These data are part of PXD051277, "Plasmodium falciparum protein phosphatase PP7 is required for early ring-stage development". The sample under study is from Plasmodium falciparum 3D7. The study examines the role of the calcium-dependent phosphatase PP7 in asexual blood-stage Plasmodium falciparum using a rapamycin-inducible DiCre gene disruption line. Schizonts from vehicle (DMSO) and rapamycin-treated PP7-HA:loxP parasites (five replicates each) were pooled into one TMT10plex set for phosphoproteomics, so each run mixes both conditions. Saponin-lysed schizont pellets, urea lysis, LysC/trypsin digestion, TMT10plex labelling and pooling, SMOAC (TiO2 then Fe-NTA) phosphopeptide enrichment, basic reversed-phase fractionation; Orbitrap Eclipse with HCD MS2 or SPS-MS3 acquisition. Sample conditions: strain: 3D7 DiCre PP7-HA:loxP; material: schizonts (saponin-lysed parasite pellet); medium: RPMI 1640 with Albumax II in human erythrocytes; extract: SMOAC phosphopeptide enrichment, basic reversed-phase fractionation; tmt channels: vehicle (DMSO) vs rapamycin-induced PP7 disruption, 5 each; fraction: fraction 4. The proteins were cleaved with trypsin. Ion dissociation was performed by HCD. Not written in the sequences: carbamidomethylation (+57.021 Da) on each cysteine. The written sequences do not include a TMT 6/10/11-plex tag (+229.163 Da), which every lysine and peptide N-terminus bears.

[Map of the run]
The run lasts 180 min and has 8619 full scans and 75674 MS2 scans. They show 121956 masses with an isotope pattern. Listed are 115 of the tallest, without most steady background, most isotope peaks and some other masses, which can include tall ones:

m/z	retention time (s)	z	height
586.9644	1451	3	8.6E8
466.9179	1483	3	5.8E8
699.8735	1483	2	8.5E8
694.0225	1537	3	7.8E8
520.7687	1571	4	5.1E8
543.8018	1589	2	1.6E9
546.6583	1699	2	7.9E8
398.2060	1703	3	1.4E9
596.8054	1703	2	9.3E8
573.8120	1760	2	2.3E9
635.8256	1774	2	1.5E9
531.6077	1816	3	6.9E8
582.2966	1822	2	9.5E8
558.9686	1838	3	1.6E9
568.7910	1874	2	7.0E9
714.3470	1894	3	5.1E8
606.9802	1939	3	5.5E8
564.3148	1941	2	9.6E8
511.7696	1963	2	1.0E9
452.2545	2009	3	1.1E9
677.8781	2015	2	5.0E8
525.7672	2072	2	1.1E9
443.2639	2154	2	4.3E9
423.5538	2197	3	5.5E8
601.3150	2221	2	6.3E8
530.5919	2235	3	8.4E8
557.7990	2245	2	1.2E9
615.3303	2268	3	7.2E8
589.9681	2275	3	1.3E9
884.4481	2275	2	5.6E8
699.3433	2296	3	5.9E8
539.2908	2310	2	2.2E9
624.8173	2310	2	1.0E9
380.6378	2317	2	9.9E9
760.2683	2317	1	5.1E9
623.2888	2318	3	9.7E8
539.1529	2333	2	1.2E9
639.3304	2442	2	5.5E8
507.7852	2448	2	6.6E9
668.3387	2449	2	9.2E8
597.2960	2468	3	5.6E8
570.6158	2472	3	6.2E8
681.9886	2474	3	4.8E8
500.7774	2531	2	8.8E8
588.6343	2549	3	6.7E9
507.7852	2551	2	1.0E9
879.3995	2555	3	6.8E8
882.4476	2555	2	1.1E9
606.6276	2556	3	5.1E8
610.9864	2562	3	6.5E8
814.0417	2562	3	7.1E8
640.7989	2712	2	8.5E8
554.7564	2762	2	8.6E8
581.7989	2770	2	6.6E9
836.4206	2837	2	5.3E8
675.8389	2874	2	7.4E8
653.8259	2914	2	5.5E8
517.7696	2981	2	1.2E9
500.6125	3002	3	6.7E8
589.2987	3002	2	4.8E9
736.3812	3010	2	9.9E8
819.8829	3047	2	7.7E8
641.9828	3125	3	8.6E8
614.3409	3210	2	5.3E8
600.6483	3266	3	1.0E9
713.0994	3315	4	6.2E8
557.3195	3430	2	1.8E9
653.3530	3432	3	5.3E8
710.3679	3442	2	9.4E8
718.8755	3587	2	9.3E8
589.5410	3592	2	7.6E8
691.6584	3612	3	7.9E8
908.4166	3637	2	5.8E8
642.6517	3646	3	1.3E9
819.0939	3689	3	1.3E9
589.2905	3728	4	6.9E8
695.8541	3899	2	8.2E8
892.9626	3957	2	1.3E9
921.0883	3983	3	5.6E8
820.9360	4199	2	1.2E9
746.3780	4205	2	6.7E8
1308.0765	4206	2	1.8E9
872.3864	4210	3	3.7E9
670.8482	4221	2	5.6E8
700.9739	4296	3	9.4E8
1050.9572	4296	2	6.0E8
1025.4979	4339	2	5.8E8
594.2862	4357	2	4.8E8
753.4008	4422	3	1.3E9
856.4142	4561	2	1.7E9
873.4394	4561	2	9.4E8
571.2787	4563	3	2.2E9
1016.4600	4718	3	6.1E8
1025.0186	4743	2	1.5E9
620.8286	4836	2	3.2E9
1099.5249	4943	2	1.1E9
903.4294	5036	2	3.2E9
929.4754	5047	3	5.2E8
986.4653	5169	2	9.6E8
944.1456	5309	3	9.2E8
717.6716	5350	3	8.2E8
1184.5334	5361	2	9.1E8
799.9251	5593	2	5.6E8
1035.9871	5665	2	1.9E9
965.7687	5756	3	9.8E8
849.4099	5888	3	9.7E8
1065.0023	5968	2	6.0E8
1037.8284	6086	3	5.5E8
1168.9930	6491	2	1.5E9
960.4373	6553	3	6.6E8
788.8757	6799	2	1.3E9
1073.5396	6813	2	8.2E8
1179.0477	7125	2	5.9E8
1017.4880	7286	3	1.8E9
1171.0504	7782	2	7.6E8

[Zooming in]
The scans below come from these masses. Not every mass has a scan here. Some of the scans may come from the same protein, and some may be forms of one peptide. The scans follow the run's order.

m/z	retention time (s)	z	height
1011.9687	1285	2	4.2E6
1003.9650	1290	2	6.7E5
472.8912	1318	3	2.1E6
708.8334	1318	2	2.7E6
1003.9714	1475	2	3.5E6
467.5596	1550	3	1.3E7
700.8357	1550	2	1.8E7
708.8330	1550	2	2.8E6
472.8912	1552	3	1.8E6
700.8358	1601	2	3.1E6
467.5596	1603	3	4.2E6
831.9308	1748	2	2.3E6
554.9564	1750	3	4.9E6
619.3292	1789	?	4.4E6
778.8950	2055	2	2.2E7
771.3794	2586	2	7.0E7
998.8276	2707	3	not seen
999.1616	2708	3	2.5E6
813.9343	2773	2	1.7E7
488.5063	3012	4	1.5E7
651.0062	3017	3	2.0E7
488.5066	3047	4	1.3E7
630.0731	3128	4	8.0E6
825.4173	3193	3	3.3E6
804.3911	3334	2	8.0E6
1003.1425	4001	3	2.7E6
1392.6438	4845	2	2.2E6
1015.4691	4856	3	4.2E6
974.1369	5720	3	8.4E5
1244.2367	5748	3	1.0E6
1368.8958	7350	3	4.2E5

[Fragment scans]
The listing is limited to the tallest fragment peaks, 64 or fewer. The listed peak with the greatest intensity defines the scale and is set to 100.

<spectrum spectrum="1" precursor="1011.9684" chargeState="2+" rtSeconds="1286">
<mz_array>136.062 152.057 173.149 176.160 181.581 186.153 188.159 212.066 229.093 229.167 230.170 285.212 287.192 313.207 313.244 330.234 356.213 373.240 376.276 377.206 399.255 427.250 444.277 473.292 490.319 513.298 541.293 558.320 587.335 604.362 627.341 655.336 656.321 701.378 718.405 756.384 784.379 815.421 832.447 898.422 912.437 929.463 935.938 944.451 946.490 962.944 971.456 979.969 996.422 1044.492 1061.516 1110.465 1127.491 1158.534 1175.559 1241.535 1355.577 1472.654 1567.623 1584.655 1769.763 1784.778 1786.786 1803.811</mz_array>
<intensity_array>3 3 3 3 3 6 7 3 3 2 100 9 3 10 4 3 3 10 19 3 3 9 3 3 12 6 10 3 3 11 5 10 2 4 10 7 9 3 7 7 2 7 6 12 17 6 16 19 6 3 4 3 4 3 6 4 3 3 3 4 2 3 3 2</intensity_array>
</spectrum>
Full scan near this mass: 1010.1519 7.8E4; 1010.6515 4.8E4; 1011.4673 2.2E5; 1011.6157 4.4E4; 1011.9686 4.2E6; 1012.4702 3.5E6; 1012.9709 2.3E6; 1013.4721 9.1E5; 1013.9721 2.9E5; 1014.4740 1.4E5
Assignments: 230.170 [cleaved tag], 376.276 [y1], 979.969 [precursor-CH4SO^2], 946.490 [y6], 490.319 [y2], 604.362 [y3], 655.336 [b4-CH4SO], 718.405 [y4], 541.293 [b3-CH4SO], 784.379 [b5-CH4SO], 427.250 [b2-CH4SO], 898.422 [b6-CH4SO], 832.447 [y5], 929.463 [y6-NH3], 1175.559 [y8], 1127.491 [b8-CH4SO], 1061.516 [y7], 1241.535 [b9-CH4SO], 701.378 [y4-NH3], 473.292 [y2-NH3], 1158.534 [y8-NH3], 815.421 [y5-NH3], 587.335 [y3-NH3], 377.206 [b1], 1044.492 [y7-NH3], 1355.577 [b10-CH4SO]
Candidates, best first:
1) M(ox)NNNENDNNNNNK, very high, 99%
Protein: MATH and LRR domain-containing protein PFE0570w (PFE0570w, Q8I3Z1)

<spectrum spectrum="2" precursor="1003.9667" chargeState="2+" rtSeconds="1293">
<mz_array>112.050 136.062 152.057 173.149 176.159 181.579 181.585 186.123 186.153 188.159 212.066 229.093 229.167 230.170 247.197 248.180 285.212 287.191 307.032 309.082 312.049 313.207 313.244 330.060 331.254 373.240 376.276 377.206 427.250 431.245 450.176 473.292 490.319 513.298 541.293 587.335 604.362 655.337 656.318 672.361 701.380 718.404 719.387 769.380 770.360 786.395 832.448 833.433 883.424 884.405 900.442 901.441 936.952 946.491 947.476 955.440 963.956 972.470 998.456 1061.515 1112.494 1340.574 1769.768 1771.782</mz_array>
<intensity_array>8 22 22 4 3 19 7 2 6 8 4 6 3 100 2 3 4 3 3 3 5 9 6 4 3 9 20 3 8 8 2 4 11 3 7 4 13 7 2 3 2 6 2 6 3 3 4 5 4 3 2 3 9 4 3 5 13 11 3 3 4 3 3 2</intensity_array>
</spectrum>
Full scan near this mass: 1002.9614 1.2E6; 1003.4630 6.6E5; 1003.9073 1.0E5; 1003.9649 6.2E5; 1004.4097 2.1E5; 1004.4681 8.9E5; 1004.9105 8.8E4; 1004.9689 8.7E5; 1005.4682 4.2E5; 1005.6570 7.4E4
Compared with scan 1, the neutral mass is about 16.00 Da lighter. Recurring here: that scan's y1, y2, y3, y4, y5, y6 and y7.
Assignments: 230.170 [cleaved tag], 376.276 [y1], 604.362 [y3], 490.319 [y2], 718.404 [y4], 832.448 [y5], 946.491 [y6], 473.292 [y2-NH3], 587.335 [y3-NH3], 1061.515 [y7], 701.380 [y4-NH3]
Candidates, best first:
1) MNNNENDNNNNNK, moderate, 80%
2) anything else, very low, 20%
Protein: MATH and LRR domain-containing protein PFE0570w (PFE0570w, Q8I3Z1), if the peptide is right

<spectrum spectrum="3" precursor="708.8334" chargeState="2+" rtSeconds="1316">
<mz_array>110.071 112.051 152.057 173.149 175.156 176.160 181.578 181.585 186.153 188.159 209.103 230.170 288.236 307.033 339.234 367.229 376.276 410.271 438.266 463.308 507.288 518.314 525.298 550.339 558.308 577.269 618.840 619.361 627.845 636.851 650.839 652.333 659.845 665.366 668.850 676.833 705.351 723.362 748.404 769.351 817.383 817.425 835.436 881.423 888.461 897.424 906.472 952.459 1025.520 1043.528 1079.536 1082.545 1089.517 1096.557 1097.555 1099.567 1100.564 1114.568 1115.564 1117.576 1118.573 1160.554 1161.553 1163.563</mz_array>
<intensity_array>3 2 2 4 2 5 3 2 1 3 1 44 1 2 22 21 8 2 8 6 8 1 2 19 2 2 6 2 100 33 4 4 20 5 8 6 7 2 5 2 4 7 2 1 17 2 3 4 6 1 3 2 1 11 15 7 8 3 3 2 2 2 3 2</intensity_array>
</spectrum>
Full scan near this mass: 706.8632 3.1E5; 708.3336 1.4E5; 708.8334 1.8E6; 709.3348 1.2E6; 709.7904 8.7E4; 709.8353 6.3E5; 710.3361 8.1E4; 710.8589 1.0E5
Assignments: 230.170 [cleaved tag], 339.234 [a1], 367.229 [b1], 659.845 [precursor-H3PO4^2], 550.339 [y3], 438.266 [b2], 507.288 [b3-H3PO4], 376.276 [y1], 676.833 [precursor-CH4SO^2], 463.308 [y2], 748.404 [y5-CH4SO], 665.366 [y4], 952.459 [y7-H3PO4], 110.071 [immonium H], 769.351 [b5-H3PO4], 410.271 [a2], 577.269 [a3], 881.423 [y6-H3PO4]
Candidates, best first:
1) HAS(ph)M(ox)DSSK, very high, 99%
Protein: MATH and LRR domain-containing protein PFE0570w (PFE0570w, Q8I3Z1)

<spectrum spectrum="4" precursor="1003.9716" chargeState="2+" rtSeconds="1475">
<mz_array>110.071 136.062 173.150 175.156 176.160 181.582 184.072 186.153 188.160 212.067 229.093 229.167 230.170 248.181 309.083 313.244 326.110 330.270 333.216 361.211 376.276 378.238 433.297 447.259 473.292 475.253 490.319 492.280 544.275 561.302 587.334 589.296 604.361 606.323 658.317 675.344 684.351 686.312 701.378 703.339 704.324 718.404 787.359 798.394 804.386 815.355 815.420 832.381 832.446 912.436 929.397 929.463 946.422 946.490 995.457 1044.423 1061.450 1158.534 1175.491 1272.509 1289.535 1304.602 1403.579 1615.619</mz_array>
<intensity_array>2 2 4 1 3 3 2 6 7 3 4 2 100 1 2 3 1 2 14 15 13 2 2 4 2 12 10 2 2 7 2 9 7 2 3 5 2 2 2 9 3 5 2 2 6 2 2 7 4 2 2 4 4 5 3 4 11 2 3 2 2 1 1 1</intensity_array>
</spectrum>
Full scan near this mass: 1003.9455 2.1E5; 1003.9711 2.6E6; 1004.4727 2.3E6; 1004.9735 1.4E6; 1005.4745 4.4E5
Compared with scan 1, the neutral mass is about 15.99 Da lighter. Shared peaks include that scan's y1, y2, y3, y4, y5 and y6. Shifted by that mass: scan 1's b1 to 361.211.
Assignments: 230.170 [cleaved tag], 361.211 [b1], 333.216 [a1], 376.276 [y1], 475.253 [b2], 1061.450 [b7], 490.319 [y2], 703.339 [b4], 589.296 [b3], 561.302 [a3], 832.381 [b5], 604.361 [y3], 804.386 [a5], 946.490 [y6], 675.344 [a4], 718.404 [y4], 447.259 [a2], 946.422 [b6], 832.446 [y5], 929.463 [y6-NH3], 1044.423 [b7-NH3], 229.093 [int(NN)], 995.457 [precursor-NH3^2], 1175.491 [b8], 701.378 [y4-NH3], 587.334 [y3-NH3], 1289.535 [b9], 473.292 [y2-NH3], 686.312 [b4-NH3], 1272.509 [b9-NH3], 815.420 [y5-NH3], 815.355 [b5-NH3], 929.397 [b6-NH3], 1158.534 [y8-NH3], 1403.579 [b10], 1304.602 [y9]
Candidates, best first:
1) MNNNENDNNNNNK, very high, 99%
Protein: MATH and LRR domain-containing protein PFE0570w (PFE0570w, Q8I3Z1)

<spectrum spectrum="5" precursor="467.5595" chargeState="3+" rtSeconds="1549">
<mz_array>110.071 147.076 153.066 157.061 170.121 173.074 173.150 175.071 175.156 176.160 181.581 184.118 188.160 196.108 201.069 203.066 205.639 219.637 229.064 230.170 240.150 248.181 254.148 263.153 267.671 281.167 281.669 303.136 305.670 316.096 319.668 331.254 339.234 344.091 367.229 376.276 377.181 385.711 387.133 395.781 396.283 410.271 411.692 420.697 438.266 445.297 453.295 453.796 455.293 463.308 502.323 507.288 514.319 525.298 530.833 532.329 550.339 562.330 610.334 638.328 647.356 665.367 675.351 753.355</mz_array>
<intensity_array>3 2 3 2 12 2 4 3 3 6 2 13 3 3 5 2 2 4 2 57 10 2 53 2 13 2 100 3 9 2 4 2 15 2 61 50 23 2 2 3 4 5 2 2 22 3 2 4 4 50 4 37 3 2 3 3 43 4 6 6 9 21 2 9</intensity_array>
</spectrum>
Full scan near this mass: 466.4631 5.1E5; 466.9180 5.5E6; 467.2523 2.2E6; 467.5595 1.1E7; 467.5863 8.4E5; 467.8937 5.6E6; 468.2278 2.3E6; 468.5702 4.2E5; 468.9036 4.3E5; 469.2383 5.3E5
Compared with scan 3, this peptide measures about 16.00 Da lighter. Recurring here: that scan's b1, b2, y1, y2, y3 and y4.
Assignments: 367.229 [b1], 230.170 [cleaved tag], 254.148 [b3-H3PO4^2], 376.276 [y1], 463.308 [y2], 550.339 [y3], 507.288 [b3-H3PO4], 377.181 [b5-H3PO4^2], 438.266 [b2], 665.367 [y4], 339.234 [a1], 184.118 [b1^2], 647.356 [y4-H2O], 753.355 [b5-H3PO4], 638.328 [b4-H3PO4], 410.271 [a2], 219.637 [b2^2], 319.668 [b4-H3PO4^2], 303.136 [b3^2], 175.071 [int(SS)], 532.329 [y3-H2O], 110.071 [immonium H], 445.297 [y2-H2O], 157.061 [int(SS-H2O)], 420.697 [b6-H3PO4^2], 147.076 [int(SS-CO)], 203.066 [int(DS)]
Candidates, best first:
1) HAS(ph)MDSSK, very high, 99%
Protein: MATH and LRR domain-containing protein PFE0570w (PFE0570w, Q8I3Z1)

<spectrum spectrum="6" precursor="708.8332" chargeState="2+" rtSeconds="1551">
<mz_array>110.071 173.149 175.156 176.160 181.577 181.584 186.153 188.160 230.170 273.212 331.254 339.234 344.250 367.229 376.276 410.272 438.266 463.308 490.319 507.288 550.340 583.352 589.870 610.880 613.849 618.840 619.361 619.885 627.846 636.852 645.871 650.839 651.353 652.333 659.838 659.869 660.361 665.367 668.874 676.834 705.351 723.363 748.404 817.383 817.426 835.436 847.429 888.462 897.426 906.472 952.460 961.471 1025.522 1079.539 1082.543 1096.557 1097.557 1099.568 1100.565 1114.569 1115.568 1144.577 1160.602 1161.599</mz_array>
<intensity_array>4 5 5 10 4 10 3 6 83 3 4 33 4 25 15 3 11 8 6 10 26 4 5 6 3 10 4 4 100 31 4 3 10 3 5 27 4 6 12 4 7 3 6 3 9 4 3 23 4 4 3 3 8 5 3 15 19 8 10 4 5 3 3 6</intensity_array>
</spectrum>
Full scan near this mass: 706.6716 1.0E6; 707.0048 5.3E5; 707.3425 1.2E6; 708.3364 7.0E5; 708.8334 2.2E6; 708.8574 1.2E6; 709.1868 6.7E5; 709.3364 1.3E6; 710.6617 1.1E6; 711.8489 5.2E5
Same precursor as scan 3, but 4 min later. The peaks in common include that scan's b1, b2, y1, y2, y3 and y4.
Assignments: 230.170 [cleaved tag], 339.234 [a1], 550.340 [y3], 367.229 [b1], 376.276 [y1], 438.266 [b2], 507.288 [b3-H3PO4], 463.308 [y2], 748.404 [y5-CH4SO], 665.367 [y4], 110.071 [immonium H], 676.834 [precursor-CH4SO^2], 410.272 [a2], 952.460 [y7-H3PO4]
Candidates, best first:
1) HAS(ph)M(ox)DSSK, very high, 99%
Protein: MATH and LRR domain-containing protein PFE0570w (PFE0570w, Q8I3Z1)

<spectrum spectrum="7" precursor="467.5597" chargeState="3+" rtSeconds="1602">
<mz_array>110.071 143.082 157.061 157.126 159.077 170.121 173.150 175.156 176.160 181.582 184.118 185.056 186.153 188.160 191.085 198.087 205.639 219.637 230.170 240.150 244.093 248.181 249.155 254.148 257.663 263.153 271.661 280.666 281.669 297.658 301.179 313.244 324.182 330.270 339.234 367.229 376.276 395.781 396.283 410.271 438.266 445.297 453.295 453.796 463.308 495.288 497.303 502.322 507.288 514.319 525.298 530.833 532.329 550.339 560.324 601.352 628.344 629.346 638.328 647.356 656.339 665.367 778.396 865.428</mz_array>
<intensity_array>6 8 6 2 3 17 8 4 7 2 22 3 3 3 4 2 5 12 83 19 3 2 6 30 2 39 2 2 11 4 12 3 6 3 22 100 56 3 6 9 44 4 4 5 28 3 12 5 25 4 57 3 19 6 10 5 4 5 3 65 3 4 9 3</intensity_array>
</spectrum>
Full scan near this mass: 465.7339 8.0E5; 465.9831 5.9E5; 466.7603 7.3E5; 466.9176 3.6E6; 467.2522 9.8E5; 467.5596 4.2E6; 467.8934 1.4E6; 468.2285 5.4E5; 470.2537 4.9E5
The same precursor as scan 5. A modification may sit on another residue here, which would move the fragments between the two sites. The peaks in common include that scan's b1, b1^2, b2, b2^2, y1 and y2.
Assignments: 367.229 [b1], 230.170 [cleaved tag], 647.356 [y4-H3PO4], 525.298 [b3], 376.276 [y1], 438.266 [b2], 263.153 [b3^2], 254.148 [b3-H2O^2], 463.308 [y2], 507.288 [b3-H2O], 184.118 [b1^2], 339.234 [a1], 532.329 [y3-H3PO4], 219.637 [b2^2], 497.303 [a3], 410.271 [a2], 778.396 [y5-H3PO4], 110.071 [immonium H], 324.182 [y4-H3PO4^2], 628.344 [a4], 445.297 [y2-H2O], 159.077 [int(AS)], 656.339 [b4], 865.428 [y6-H3PO4], 638.328 [b4-H2O]
Candidates, best first:
1) HASMDS(ph)SK, very high, 98%
Protein: MATH and LRR domain-containing protein PFE0570w (PFE0570w, Q8I3Z1)

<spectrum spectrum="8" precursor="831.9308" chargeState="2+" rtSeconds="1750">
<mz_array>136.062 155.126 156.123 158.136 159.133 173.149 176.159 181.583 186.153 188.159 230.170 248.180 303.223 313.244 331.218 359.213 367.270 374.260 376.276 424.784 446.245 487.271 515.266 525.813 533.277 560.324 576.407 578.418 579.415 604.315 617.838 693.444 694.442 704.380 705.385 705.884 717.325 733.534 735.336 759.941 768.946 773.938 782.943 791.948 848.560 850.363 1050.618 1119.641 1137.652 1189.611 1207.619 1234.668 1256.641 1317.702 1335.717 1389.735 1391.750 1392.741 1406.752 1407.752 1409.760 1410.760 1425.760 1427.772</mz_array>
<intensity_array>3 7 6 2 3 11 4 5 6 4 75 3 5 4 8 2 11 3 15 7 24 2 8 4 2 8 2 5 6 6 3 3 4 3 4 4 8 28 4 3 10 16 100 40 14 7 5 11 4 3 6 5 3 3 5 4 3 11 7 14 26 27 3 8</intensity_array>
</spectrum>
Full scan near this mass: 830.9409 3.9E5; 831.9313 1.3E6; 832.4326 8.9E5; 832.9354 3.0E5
Assignments: 782.943 [precursor-H3PO4^2], 230.170 [cleaved tag], 733.534 [y2], 446.245 [b2], 376.276 [y1], 848.560 [y3], 1119.641 [y6-H3PO4], 717.325 [b5-H3PO4], 560.324 [y6-H3PO4^2], 515.266 [b3-H3PO4], 331.218 [b1], 1234.668 [y7-H3PO4], 1050.618 [y5], 303.223 [a1], 525.813 [y5^2], 617.838 [y7-H3PO4^2], 1189.611 [b7-H3PO4]
Candidates, best first:
1) TDS(ph)SDDKK, high, 95%
Protein: MATH and LRR domain-containing protein PFE0570w (PFE0570w, Q8I3Z1)

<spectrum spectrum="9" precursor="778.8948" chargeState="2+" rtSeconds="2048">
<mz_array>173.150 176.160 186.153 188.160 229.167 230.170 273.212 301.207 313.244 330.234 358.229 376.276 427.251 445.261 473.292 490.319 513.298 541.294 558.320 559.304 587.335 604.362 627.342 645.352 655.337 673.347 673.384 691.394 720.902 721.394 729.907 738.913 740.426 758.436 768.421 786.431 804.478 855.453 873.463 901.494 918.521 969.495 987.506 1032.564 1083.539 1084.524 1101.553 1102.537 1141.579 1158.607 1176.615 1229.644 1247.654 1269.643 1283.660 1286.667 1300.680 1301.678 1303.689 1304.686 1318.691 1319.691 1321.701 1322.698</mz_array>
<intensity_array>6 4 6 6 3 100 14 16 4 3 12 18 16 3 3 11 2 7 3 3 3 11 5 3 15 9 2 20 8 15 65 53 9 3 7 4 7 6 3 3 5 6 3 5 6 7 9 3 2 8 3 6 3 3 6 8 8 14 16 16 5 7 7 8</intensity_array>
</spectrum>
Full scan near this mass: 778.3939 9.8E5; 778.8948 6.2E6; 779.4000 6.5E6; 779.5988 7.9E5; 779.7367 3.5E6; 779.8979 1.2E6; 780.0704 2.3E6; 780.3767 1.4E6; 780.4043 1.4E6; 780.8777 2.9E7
Assignments: 230.170 [cleaved tag], 729.907 [precursor-H3PO4^2], 691.394 [y4], 376.276 [y1], 301.207 [b1], 427.251 [b3-H3PO4], 655.337 [b5-H3PO4], 273.212 [a1], 358.229 [b2], 490.319 [y2], 604.362 [y3], 1158.607 [y9-H3PO4], 804.478 [y5], 541.294 [b4-H3PO4], 768.421 [b6-H3PO4], 855.453 [b7-H3PO4], 1083.539 [b9-H3PO4], 969.495 [b8-H3PO4], 918.521 [y6], 1032.564 [y7], 587.335 [y3-NH3], 330.234 [a2], 901.494 [y6-NH3], 473.292 [y2-NH3], 673.384 [y4-H2O]
Candidates, best first:
1) AGS(ph)NNLSNNK, very high, 99%
Protein: MATH and LRR domain-containing protein PFE0570w (PFE0570w, Q8I3Z1)

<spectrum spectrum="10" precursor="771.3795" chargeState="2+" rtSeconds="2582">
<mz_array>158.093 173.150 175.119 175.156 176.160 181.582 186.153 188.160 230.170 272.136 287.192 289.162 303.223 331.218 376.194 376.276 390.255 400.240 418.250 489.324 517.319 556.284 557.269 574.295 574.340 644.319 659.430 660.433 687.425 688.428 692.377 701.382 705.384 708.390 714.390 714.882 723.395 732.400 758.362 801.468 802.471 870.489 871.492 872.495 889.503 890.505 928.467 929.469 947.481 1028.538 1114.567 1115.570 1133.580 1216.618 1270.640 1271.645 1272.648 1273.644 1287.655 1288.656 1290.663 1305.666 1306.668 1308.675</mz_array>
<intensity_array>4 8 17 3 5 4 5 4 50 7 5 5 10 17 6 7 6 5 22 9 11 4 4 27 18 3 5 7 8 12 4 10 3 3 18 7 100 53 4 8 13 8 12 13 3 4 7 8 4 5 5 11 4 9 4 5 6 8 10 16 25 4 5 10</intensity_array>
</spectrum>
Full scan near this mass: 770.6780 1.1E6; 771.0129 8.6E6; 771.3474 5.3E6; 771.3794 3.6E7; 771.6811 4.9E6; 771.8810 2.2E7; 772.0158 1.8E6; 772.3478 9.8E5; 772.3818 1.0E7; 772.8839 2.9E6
Assignments: 230.170 [cleaved tag], 574.295 [y5], 418.250 [b2], 574.340 [b4], 175.119 [y1], 331.218 [b1], 517.319 [b3], 303.223 [a1], 489.324 [a3], 687.425 [b5], 801.468 [b6], 870.489 [b7-H3PO4], 272.136 [y2-NH3], 390.255 [a2], 376.194 [y3], 659.430 [a5], 289.162 [y2], 400.240 [b2-H2O], 158.093 [y1-NH3], 557.269 [y5-NH3], 556.284 [y5-H2O]
Candidates, best first:
1) TSVGLNS(ph)PTSNR, very high, 99%
Protein: MATH and LRR domain-containing protein PFE0570w (PFE0570w, Q8I3Z1)

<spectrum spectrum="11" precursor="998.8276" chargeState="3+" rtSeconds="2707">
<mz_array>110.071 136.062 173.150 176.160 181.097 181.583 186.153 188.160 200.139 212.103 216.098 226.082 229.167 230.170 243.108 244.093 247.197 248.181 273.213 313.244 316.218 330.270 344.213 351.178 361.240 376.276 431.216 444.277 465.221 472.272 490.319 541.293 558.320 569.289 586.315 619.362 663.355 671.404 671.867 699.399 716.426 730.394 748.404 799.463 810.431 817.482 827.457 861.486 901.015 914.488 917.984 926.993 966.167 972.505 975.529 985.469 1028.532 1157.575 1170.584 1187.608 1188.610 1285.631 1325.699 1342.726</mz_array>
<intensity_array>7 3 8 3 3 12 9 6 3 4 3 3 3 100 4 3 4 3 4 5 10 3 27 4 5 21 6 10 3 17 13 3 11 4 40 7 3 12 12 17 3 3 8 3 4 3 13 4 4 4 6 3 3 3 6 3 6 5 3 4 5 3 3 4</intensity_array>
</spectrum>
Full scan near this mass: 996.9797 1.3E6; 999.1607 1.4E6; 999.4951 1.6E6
Assignments: 230.170 [cleaved tag], 586.315 [b3], 344.213 [b1], 376.276 [y1], 472.272 [b2], 699.399 [b4], 827.457 [b5], 490.319 [y2], 671.404 [a4], 671.867 [y9^2], 558.320 [a3], 316.218 [a1], 444.277 [a2], 748.404 [y4], 619.362 [y3], 975.529 [y6], 1028.532 [b7], 1157.575 [b8], 861.486 [y5], 569.289 [b3-NH3], 914.488 [b6], 243.108 [int(QN)], 1342.726 [y9], 810.431 [b5-NH3], 212.103 [int(PN)], 226.082 [int(NE-H2O)], 799.463 [a5], 730.394 [y4-H2O], 966.167 [precursor-H3PO4^3], 1325.699 [y9-NH3], 663.355 [y9-NH3^2], 1285.631 [b9], 244.093 [int(NE)], 216.098 [int(QS)]
Candidates, best first:
1) NQNIQSNEQSVT(ph)PNRNIEENK, low, 60%
2) NQNIQSNEQS(ph)VTPNRNIEENK, low, 40%
Localization is not certain.
Protein: MATH and LRR domain-containing protein PFE0570w (PFE0570w, Q8I3Z1)

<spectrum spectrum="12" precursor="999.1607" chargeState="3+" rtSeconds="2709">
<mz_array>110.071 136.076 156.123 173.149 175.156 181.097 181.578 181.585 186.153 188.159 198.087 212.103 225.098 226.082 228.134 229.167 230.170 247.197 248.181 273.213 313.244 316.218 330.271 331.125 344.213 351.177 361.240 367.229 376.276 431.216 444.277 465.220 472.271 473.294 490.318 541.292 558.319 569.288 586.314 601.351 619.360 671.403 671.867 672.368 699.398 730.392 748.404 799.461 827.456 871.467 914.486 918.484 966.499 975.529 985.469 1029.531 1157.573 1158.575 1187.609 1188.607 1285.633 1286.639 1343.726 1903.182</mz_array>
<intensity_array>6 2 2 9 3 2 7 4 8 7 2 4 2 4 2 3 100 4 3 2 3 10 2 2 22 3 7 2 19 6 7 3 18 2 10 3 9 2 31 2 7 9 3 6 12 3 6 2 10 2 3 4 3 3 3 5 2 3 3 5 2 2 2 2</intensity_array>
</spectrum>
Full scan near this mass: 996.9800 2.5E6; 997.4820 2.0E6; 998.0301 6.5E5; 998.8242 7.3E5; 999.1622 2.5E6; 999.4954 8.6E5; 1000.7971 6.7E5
Assignments: 230.170 [cleaved tag], 586.314 [b3], 344.213 [b1], 376.276 [y1], 472.271 [b2], 699.398 [b4], 827.456 [b5], 490.318 [y2], 316.218 [a1], 558.319 [a3], 671.403 [a4], 444.277 [a2], 619.360 [y3], 748.404 [y4], 672.368 [y9^2 isotope], 212.103 [int(PN)], 671.867 [y9^2], 975.529 [y6], 1158.575 [b8 isotope], 914.486 [b6], 730.392 [y4-H2O], 1157.573 [b8], 331.125 [int(SNE)], 473.294 [y2-NH3], 601.351 [y3-H2O], 799.461 [a5], 1286.639 [b9 isotope], 228.134 [int(NI)], 569.288 [b3-NH3], 1285.633 [b9]
Candidates, best first:
1) NQNIQSNEQSVT(ph)PNRNIEENK as its M+1 isotope, moderate, 70%
2) NQNIQSNEQS(ph)VTPNRNIEENK as its M+1 isotope, very low, 25%
Localization is not certain.
Protein: MATH and LRR domain-containing protein PFE0570w (PFE0570w, Q8I3Z1)

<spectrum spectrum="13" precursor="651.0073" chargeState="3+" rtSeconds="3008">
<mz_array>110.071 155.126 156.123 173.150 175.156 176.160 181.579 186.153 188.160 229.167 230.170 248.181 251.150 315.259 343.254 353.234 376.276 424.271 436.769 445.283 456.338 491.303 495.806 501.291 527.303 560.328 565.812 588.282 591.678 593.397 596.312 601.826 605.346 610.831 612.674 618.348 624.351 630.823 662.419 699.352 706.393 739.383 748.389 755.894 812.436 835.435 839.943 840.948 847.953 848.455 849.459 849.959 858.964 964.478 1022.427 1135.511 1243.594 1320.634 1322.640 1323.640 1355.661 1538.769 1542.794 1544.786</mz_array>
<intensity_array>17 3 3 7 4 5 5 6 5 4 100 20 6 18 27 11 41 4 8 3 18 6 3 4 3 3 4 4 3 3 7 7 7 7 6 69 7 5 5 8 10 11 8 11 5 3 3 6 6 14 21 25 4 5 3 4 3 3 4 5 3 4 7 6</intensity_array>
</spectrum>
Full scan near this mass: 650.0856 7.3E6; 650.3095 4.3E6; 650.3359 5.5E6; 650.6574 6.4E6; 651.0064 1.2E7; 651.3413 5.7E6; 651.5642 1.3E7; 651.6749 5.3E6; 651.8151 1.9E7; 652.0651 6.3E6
Assignments: 230.170 [cleaved tag], 618.348 [precursor-H3PO4^3], 376.276 [y1], 343.254 [b1], 315.259 [a1], 456.338 [b2], 110.071 [immonium H], 755.894 [y11-H3PO4^2], 739.383 [b11-H3PO4^2], 706.393 [y4], 699.352 [y10-H3PO4^2], 596.312 [y8^2], 605.346 [y3], 491.303 [y2], 251.150 [int(IH)], 662.419 [b4-H3PO4], 630.823 [y9-H3PO4^2], 964.478 [y6], 593.397 [b3], 835.435 [y5], 445.283 [b6-H3PO4^2]
Candidates, best first:
1) IIHS(ph)AREETNDK, very high, 99%
Protein: MATH and LRR domain-containing protein PFE0570w (PFE0570w, Q8I3Z1)

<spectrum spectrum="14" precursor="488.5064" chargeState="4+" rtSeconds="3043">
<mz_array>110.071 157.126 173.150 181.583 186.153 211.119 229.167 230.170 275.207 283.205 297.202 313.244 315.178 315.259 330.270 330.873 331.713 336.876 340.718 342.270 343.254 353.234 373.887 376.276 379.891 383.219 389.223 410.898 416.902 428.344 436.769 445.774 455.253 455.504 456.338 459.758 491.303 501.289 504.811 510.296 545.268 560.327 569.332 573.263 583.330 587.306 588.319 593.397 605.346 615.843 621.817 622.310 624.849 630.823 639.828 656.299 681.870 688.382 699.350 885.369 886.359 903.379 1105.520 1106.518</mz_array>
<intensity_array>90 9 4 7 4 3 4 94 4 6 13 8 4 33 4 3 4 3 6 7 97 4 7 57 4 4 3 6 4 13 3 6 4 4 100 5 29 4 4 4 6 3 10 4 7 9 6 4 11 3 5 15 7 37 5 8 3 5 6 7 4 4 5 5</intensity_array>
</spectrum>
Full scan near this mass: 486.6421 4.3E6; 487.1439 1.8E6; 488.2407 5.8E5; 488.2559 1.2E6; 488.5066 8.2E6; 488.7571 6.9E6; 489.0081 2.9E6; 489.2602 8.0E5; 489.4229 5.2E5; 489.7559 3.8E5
The same neutral mass as scan 13, in a different charge state. A modification may sit on another residue here, which would move the fragments between the two sites. Shared peaks include scan 13's b1, b2, b3, y1, y2 and y3.
Assignments: 456.338 [b2], 343.254 [b1], 230.170 [cleaved tag], 110.071 [immonium H], 376.276 [y1], 630.823 [y9-H3PO4^2], 315.259 [a1], 491.303 [y2], 428.344 [a2], 297.202 [b3^2], 605.346 [y3], 587.306 [y8-H3PO4^2], 583.330 [b8^2], 624.849 [b9-H3PO4^2], 445.774 [b6-NH3^2], 588.319 [y3-NH3], 340.718 [b4^2], 699.350 [y10-H3PO4^2], 688.382 [y4-H3PO4], 315.178 [int(SAR)], 593.397 [b3], 331.713 [b4-H2O^2], 510.296 [b7-NH3^2], 681.870 [b10-H3PO4^2], 389.223 [b8^3]
Candidates, best first:
1) IIHSAREET(ph)NDK, very high, 98%
Protein: MATH and LRR domain-containing protein PFE0570w (PFE0570w, Q8I3Z1)

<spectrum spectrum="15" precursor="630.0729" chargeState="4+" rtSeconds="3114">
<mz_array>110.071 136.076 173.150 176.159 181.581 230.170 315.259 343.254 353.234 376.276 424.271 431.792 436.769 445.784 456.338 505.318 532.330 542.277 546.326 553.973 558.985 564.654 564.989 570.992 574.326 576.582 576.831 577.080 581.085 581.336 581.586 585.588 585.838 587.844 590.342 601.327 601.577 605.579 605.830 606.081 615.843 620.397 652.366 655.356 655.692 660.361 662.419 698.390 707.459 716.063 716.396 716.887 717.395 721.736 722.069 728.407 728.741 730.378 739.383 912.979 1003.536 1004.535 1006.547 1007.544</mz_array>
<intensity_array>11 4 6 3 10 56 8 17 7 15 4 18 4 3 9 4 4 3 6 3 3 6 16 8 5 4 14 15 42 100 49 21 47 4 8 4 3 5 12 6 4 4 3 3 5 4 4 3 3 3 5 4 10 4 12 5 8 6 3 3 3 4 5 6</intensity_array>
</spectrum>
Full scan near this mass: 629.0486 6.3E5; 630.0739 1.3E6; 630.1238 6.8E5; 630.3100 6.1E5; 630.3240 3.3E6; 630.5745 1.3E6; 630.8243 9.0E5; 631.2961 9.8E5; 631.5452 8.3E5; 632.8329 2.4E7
Relative to scan 13, the neutral mass is about 566.26 Da heavier. Shared peaks include that scan's b1, b2 and y1.
Assignments: 230.170 [cleaved tag], 431.792 [y3^2], 343.254 [b1], 376.276 [y1], 605.830 [precursor-H3PO4^4 isotope], 110.071 [immonium H], 456.338 [b2], 315.259 [a1], 546.326 [y5^2], 606.081 [precursor-H3PO4^4 2nd isotope], 605.579 [precursor-H3PO4^4], 574.326 [b8-H3PO4^2], 505.318 [y2], 716.887 [y8-H3PO4^2], 662.419 [b4-H3PO4], 587.844 [y6-H3PO4^2], 652.366 [y7-H3PO4^2]
Candidates, best first:
1) IIHS(ph)AREET(ph)NDKEK, very high, 99%
Protein: MATH and LRR domain-containing protein PFE0570w (PFE0570w, Q8I3Z1)

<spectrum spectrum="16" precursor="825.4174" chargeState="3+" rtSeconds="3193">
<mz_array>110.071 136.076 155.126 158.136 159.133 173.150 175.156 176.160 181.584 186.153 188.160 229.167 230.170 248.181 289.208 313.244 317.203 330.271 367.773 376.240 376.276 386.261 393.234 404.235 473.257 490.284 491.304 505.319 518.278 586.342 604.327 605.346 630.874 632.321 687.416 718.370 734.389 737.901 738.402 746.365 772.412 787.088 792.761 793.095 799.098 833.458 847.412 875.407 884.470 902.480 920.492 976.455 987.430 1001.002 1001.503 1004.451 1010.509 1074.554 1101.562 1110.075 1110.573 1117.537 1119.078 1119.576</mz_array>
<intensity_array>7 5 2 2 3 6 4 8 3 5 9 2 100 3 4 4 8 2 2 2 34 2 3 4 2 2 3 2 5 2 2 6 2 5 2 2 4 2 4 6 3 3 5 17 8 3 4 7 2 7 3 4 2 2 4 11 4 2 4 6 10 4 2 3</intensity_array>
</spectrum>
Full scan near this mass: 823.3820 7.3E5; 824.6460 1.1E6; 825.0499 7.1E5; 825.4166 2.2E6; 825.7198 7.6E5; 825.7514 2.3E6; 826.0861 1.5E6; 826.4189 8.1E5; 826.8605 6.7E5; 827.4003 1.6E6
Assignments: 230.170 [cleaved tag], 376.276 [y1], 1004.451 [b7], 317.203 [b1], 902.480 [y6-H3PO4], 875.407 [b6], 605.346 [y3], 746.365 [b5], 632.321 [b4], 518.278 [b3], 792.761 [precursor-H3PO4^3], 1001.503 [b14-H3PO4^2 isotope], 734.389 [y4], 404.235 [b2], 289.208 [a1], 847.412 [a6], 1117.537 [b8], 976.455 [a7], 738.402 [b9^2 isotope], 833.458 [y5], 491.304 [y2], 772.412 [b10-H3PO4^2], 737.901 [b9^2], 604.327 [a4], 490.284 [a3], 376.240 [a2], 1001.002 [b14-H3PO4^2], 718.370 [a5], 987.430 [b7-NH3]
Candidates, best first:
1) SSNNNEEIKS(ph)VENDK, very high, 99%
Protein: MATH and LRR domain-containing protein PFE0570w (PFE0570w, Q8I3Z1)

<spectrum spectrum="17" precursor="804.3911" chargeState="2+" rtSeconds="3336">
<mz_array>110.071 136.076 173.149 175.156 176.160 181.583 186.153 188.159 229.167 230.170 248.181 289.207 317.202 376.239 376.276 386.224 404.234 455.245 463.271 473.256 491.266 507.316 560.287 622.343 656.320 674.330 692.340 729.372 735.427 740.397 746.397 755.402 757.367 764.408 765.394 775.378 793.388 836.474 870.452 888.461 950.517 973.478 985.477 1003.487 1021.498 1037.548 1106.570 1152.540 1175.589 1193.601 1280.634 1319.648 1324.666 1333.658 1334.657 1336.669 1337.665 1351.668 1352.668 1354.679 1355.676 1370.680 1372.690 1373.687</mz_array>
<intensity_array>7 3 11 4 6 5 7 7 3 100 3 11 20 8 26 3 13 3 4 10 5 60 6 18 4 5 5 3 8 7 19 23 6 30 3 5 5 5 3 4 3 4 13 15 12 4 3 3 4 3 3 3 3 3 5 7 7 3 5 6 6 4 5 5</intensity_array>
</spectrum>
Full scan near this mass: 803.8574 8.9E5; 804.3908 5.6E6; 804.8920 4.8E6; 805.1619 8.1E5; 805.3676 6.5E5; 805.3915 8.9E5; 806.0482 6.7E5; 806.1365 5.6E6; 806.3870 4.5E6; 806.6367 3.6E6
Assignments: 230.170 [cleaved tag], 507.316 [y2], 376.276 [y1], 755.402 [precursor-H3PO4^2], 317.202 [b1], 622.343 [y3], 1003.487 [b8-H3PO4], 404.234 [b2], 289.207 [a1], 473.256 [b3-H2O], 376.239 [a2], 735.427 [y4], 560.287 [b4-H3PO4], 775.378 [b6-H3PO4], 674.330 [b5-H3PO4], 836.474 [y5], 491.266 [b3], 463.271 [a3], 888.461 [b7-H3PO4], 950.517 [y6], 1193.601 [y9-H3PO4], 1106.570 [y8-H3PO4], 386.224 [b2-H2O]
Candidates, best first:
1) SSSS(ph)NTIDMK, moderate, 70%
2) SSS(ph)SNTIDMK, very low, 30%
Localization is not certain.
Protein: MATH and LRR domain-containing protein PFE0570w (PFE0570w, Q8I3Z1)

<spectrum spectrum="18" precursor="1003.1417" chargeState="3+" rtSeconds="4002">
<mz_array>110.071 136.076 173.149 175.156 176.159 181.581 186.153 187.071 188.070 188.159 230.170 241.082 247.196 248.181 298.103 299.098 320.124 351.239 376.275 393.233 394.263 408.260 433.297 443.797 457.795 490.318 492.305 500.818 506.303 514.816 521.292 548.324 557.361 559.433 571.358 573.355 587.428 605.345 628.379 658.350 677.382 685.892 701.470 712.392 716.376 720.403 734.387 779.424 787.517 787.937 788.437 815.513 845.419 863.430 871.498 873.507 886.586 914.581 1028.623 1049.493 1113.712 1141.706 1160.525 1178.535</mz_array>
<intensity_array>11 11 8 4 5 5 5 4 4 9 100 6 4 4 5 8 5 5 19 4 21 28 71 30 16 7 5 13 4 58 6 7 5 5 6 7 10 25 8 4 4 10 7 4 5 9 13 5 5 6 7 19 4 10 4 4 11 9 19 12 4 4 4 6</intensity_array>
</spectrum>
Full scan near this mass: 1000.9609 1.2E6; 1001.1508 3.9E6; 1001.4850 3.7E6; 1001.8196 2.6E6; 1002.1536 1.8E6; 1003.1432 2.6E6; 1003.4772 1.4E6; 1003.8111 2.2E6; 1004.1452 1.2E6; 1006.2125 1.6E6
Assignments: 230.170 [cleaved tag], 433.297 [y2], 514.816 [b5^2], 408.260 [b3^2], 605.345 [y4], 1028.623 [b5], 815.513 [b3], 376.275 [y1], 457.795 [b4^2], 734.387 [y5], 1049.493 [y8], 886.586 [a4], 136.076 [immonium Y], 685.892 [b8^2], 587.428 [b1], 863.430 [y6], 914.581 [b4], 720.403 [b9-H3PO4^2], 628.379 [b7^2], 701.470 [b2], 548.324 [y3], 571.358 [b6^2], 1178.535 [y9], 787.517 [a3], 351.239 [b2^2], 716.376 [y5-H2O], 559.433 [a1], 187.071 [int(EG)], 1113.712 [a6], 845.419 [y6-H2O], 506.303 [b5-NH3^2], 677.382 [b8-NH3^2], 1141.706 [b6], 1160.525 [y9-H2O]
Candidates, best first:
1) KNNVNINDS(ph)YEEGEEEGDGK, high, 90%
2) KNNVNINDSY(ph)EEGEEEGDGK, very low, 10%
Localization is not certain.
Protein: MATH and LRR domain-containing protein PFE0570w (PFE0570w, Q8I3Z1)

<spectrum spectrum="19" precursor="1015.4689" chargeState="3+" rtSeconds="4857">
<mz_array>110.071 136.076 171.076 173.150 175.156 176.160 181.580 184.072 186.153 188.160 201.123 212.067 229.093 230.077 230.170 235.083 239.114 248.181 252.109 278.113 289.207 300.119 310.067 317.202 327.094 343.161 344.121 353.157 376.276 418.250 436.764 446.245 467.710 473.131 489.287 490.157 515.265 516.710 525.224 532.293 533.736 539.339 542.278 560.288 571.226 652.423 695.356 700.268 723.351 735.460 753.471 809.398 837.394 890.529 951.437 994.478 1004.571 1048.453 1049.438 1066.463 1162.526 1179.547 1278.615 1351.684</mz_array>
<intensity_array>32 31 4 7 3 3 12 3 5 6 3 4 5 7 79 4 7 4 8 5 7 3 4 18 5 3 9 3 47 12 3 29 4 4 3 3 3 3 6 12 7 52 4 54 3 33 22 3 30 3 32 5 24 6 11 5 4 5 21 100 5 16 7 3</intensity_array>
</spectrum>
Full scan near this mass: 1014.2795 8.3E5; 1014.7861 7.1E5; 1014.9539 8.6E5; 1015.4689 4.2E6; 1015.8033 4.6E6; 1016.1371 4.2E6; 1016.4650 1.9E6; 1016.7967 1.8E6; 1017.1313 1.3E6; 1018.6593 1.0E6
Assignments: 1066.463 [b7], 230.170 [cleaved tag], 560.288 [b3], 539.339 [y2], 376.276 [y1], 652.423 [y3], 753.471 [y4], 110.071 [immonium H], 136.076 [immonium Y], 723.351 [b4], 446.245 [b2], 837.394 [b5], 695.356 [a4], 1049.438 [b7-NH3], 317.202 [b1], 1179.547 [b8], 418.250 [a2], 532.293 [a3], 951.437 [b6], 344.121 [int(NND)], 252.109 [int(NH)], 1278.615 [b9], 230.077 [int(ND)], 239.114 [int(HT)], 289.207 [a1], 890.529 [y5], 809.398 [a5], 1048.453 [b7-H2O], 229.093 [int(NN)], 278.113 [int(NY)], 1162.526 [b8-NH3], 1004.571 [y6], 542.278 [b3-H2O], 515.265 [int(HTLY)], 343.161 [int(NDI)], 1351.684 [y9-H3PO4], 735.460 [y4-H2O], 436.764 [y5-H2O^2], 353.157 [int(NHT)]
Candidates, best first:
1) SENYNNDIVSTEYS(ph)DNHTLYK, low, 60%
2) SENYNNDIVS(ph)TEYSDNHTLYK, very low, 20%
3) SENYNNDIVST(ph)EYSDNHTLYK, very low, 10%
4) SENYNNDIVSTEY(ph)SDNHTLYK, very low, 10%
Localization is not certain.
Protein: MATH and LRR domain-containing protein PFE0570w (PFE0570w, Q8I3Z1)

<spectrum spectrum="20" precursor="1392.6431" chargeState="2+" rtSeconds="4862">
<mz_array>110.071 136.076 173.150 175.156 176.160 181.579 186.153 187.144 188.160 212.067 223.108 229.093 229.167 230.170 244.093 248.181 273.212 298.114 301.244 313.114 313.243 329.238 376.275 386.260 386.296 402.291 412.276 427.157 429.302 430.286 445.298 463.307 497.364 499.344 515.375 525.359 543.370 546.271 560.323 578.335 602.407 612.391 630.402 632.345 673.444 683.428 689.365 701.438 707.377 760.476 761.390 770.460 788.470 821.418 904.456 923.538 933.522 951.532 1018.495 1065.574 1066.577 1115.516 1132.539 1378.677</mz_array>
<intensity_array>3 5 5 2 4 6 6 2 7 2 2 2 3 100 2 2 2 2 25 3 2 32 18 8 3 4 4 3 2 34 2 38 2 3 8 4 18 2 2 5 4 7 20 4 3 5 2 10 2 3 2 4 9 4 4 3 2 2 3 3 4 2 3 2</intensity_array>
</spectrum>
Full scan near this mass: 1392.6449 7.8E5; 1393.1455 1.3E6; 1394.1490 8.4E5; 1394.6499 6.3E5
Assignments: 230.170 [cleaved tag], 463.307 [y2], 430.286 [b2], 329.238 [b1], 301.244 [a1], 630.402 [b4], 376.275 [y1], 543.370 [b3], 701.438 [b5], 788.470 [b6], 515.375 [a3], 612.391 [b4-H2O], 136.076 [immonium Y], 578.335 [y3], 683.428 [b5-H2O], 904.456 [y6-CH4SO], 525.359 [b3-H2O], 412.276 [b2-H2O], 402.291 [a2], 602.407 [a4], 1066.577 [b8 isotope], 770.460 [b6-H2O], 821.418 [y5], 923.538 [a7], 1132.539 [y8-CH4SO], 673.444 [a5], 1065.574 [b8], 760.476 [a6], 1018.495 [y7-CH4SO], 707.377 [y4], 933.522 [b7-H2O], 560.323 [y3-H2O], 689.365 [y4-H2O], 244.093 [int(NE)], 951.532 [b7], 445.298 [y2-H2O], 229.093 [int(NN)]
Candidates, best first:
1) VTLSASYNS(ph)NEINNM(ox)NEDSK, very high, 99%
Protein: MATH and LRR domain-containing protein PFE0570w (PFE0570w, Q8I3Z1)

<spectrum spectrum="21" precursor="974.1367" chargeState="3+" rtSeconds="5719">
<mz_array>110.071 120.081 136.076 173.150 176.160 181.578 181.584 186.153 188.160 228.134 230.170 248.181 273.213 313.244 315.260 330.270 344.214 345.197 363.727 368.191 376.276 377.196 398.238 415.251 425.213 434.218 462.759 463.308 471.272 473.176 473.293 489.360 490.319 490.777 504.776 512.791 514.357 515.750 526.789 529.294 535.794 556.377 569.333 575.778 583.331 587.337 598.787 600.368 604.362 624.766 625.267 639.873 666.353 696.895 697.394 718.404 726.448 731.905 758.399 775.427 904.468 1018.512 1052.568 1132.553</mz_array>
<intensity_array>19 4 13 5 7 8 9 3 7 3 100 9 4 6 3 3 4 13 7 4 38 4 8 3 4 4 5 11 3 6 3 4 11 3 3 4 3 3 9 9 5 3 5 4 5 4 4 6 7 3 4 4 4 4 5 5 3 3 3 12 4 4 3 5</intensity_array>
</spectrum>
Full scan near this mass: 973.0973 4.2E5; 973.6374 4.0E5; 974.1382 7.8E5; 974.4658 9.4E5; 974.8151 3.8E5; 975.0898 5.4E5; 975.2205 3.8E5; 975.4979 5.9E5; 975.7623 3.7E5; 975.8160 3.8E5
Assignments: 230.170 [cleaved tag], 376.276 [y1], 775.427 [y5], 490.319 [y2], 604.362 [y3], 363.727 [b5-H3PO4^2], 1132.553 [y8], 718.404 [y4], 904.468 [y6], 575.778 [b8-H3PO4^2], 625.267 [b8^2 isotope], 1018.512 [y7], 587.337 [y3-NH3], 556.377 [b3], 473.293 [y2-NH3], 758.399 [y5-NH3], 726.448 [b5-H3PO4], 624.766 [b8^2]
Candidates, best first:
1) GLRTS(ph)S(ph)EQLLNSLNNEGNNNK, low, 45%
2) GLRT(ph)SS(ph)EQLLNSLNNEGNNNK, very low, 20%
3) GLRTS(ph)SEQLLNS(ph)LNNEGNNNK, very low, 20%
4) GLRT(ph)SSEQLLNS(ph)LNNEGNNNK, very low, 10%
Localization is not certain.
Protein: MATH and LRR domain-containing protein PFE0570w (PFE0570w, Q8I3Z1)

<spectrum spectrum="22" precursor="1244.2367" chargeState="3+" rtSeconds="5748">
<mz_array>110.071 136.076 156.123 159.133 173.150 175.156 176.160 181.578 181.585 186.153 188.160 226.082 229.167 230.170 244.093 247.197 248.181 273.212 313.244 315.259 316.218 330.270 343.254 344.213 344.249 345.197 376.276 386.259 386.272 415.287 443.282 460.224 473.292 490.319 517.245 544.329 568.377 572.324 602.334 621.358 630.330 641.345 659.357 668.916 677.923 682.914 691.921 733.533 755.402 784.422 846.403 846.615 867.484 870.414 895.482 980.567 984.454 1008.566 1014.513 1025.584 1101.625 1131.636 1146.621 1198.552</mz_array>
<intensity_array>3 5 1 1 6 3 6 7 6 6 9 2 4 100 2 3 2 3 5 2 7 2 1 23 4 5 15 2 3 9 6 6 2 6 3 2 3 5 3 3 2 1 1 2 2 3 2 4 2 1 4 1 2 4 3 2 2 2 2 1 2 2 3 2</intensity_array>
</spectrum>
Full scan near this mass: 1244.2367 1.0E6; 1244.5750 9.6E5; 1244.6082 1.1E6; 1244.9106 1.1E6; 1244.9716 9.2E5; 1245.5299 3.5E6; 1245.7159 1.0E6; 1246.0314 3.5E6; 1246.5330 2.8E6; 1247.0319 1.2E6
Assignments: 230.170 [cleaved tag], 344.213 [b1], 376.276 [y1], 415.287 [a2], 316.218 [a1], 443.282 [b2], 490.319 [y2], 572.324 [b3], 136.076 [immonium Y], 870.414 [b6-H3PO4], 621.358 [y3], 1198.552 [b9-H3PO4], 984.454 [b7-H3PO4], 1014.513 [y6], 544.329 [a3], 473.292 [y2-NH3], 784.422 [y4], 641.345 [b4-H3PO4]
Candidates, best first:
1) NVES(ph)NDNVDGKLENEYNEDETYMNK, high, 95%
2) NVESNDNVDGKLENEY(ph)NEDETYMNK, very low, 5%
Localization is not certain.
Protein: MATH and LRR domain-containing protein PFE0570w (PFE0570w, Q8I3Z1)

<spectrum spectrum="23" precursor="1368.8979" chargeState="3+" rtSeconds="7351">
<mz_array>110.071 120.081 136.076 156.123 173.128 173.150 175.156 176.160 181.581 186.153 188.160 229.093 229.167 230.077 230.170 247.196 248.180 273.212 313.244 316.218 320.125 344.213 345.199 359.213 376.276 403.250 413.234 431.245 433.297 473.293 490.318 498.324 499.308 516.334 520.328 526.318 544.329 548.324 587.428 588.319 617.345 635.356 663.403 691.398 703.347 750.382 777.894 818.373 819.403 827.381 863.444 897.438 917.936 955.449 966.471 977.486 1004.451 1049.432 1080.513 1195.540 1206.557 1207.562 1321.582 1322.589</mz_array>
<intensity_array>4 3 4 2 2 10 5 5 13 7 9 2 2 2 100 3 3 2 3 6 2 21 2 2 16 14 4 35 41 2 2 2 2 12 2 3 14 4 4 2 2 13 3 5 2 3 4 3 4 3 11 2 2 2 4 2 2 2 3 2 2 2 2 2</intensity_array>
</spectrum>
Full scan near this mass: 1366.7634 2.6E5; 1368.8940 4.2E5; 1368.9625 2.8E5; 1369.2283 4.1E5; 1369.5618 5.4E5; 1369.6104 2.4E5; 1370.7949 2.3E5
Assignments: 230.170 [cleaved tag], 433.297 [y2], 431.245 [b2], 344.213 [b1], 376.276 [y1], 403.250 [a2], 544.329 [b3], 635.356 [y4], 516.334 [a3], 863.444 [b6], 316.218 [a1], 691.398 [b4], 548.324 [y3], 413.234 [b2-H2O], 819.403 [y6-H3PO4], 136.076 [immonium Y], 966.471 [y7-H3PO4], 1080.513 [y8-H3PO4], 750.382 [y5], 526.318 [b3-H2O], 120.081 [immonium F], 663.403 [a4], 1195.540 [y9-H3PO4], 1322.589 [b10 isotope], 588.319 [int(DDK)], 1321.582 [b10], 1207.562 [b9 isotope], 473.293 [int(DK)], 229.093 [int(NN)], 617.345 [y4-H2O], 1206.557 [b9], 320.125 [int(FGD)], 897.438 [b12^2], 703.347 [int(DDKD)], 230.077 [int(DN)], 977.486 [b7]
Candidates, best first:
1) NSIFGDNNDDKDDDDDDS(ph)YLDNFS(ph)DSDGK, moderate, 65%
2) NSIFGDNNDDKDDDDDDSY(ph)LDNFS(ph)DSDGK, very low, 30%
Localization is not certain.
Protein: MATH and LRR domain-containing protein PFE0570w (PFE0570w, Q8I3Z1)

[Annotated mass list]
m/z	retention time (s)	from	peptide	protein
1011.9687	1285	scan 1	M(ox)NNNENDNNNNNK	PFE0570w
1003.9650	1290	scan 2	MNNNENDNNNNNK (uncertain)	PFE0570w, if the peptide is right
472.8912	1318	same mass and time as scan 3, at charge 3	HAS(ph)M(ox)DSSK	PFE0570w
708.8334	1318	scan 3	HAS(ph)M(ox)DSSK	PFE0570w
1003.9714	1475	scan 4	MNNNENDNNNNNK	PFE0570w
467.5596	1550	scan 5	HAS(ph)MDSSK	PFE0570w
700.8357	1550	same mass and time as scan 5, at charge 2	HAS(ph)MDSSK	PFE0570w
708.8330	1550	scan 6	HAS(ph)M(ox)DSSK	PFE0570w
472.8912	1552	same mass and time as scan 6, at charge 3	HAS(ph)M(ox)DSSK	PFE0570w
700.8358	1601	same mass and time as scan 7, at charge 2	HASMDS(ph)SK	PFE0570w
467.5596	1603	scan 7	HASMDS(ph)SK	PFE0570w
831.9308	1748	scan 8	TDS(ph)SDDKK	PFE0570w
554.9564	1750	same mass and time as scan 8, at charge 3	TDS(ph)SDDKK	PFE0570w
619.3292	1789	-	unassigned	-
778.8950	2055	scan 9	AGS(ph)NNLSNNK	PFE0570w
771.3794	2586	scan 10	TSVGLNS(ph)PTSNR	PFE0570w
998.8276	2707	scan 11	NQNIQSNEQSVT(ph)PNRNIEENK (site uncertain)	PFE0570w
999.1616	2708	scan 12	NQNIQSNEQSVT(ph)PNRNIEENK as its M+1 isotope (site uncertain)	PFE0570w
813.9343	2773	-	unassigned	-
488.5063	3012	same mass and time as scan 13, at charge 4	IIHS(ph)AREETNDK	PFE0570w
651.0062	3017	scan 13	IIHS(ph)AREETNDK	PFE0570w
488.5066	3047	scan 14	IIHSAREET(ph)NDK	PFE0570w
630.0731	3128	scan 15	IIHS(ph)AREET(ph)NDKEK	PFE0570w
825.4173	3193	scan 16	SSNNNEEIKS(ph)VENDK	PFE0570w
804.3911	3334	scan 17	SSSS(ph)NTIDMK (site uncertain)	PFE0570w
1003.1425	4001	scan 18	KNNVNINDS(ph)YEEGEEEGDGK (site uncertain)	PFE0570w
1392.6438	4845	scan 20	VTLSASYNS(ph)NEINNM(ox)NEDSK	PFE0570w
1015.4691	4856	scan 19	SENYNNDIVSTEYS(ph)DNHTLYK (site uncertain)	PFE0570w
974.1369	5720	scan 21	GLRTS(ph)S(ph)EQLLNSLNNEGNNNK (site uncertain)	PFE0570w
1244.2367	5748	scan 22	NVES(ph)NDNVDGKLENEYNEDETYMNK (site uncertain)	PFE0570w
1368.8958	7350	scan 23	NSIFGDNNDDKDDDDDDS(ph)YLDNFS(ph)DSDGK (site uncertain)	PFE0570w

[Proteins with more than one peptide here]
- Scans 1, 3, 4, 5, 6, 7, 8, 9, 10, 11, 12, 13, 14, 15, 16, 17, 18, 19, 20, 21, 22 and 23: 16 peptides of MATH and LRR domain-containing protein PFE0570w (PFE0570w, Q8I3Z1). These scans cover residues 116-136, 2210-2238, 3927-3947, 4049-4056, 4631-4645, 6105-6117, 6132-6156, 6341-6361, 6690-6699, 6830-6841, 6853-6872, 7545-7566, 7689-7708 and 8398-8407 of its 10061 residues. Scan 2 may belong here too.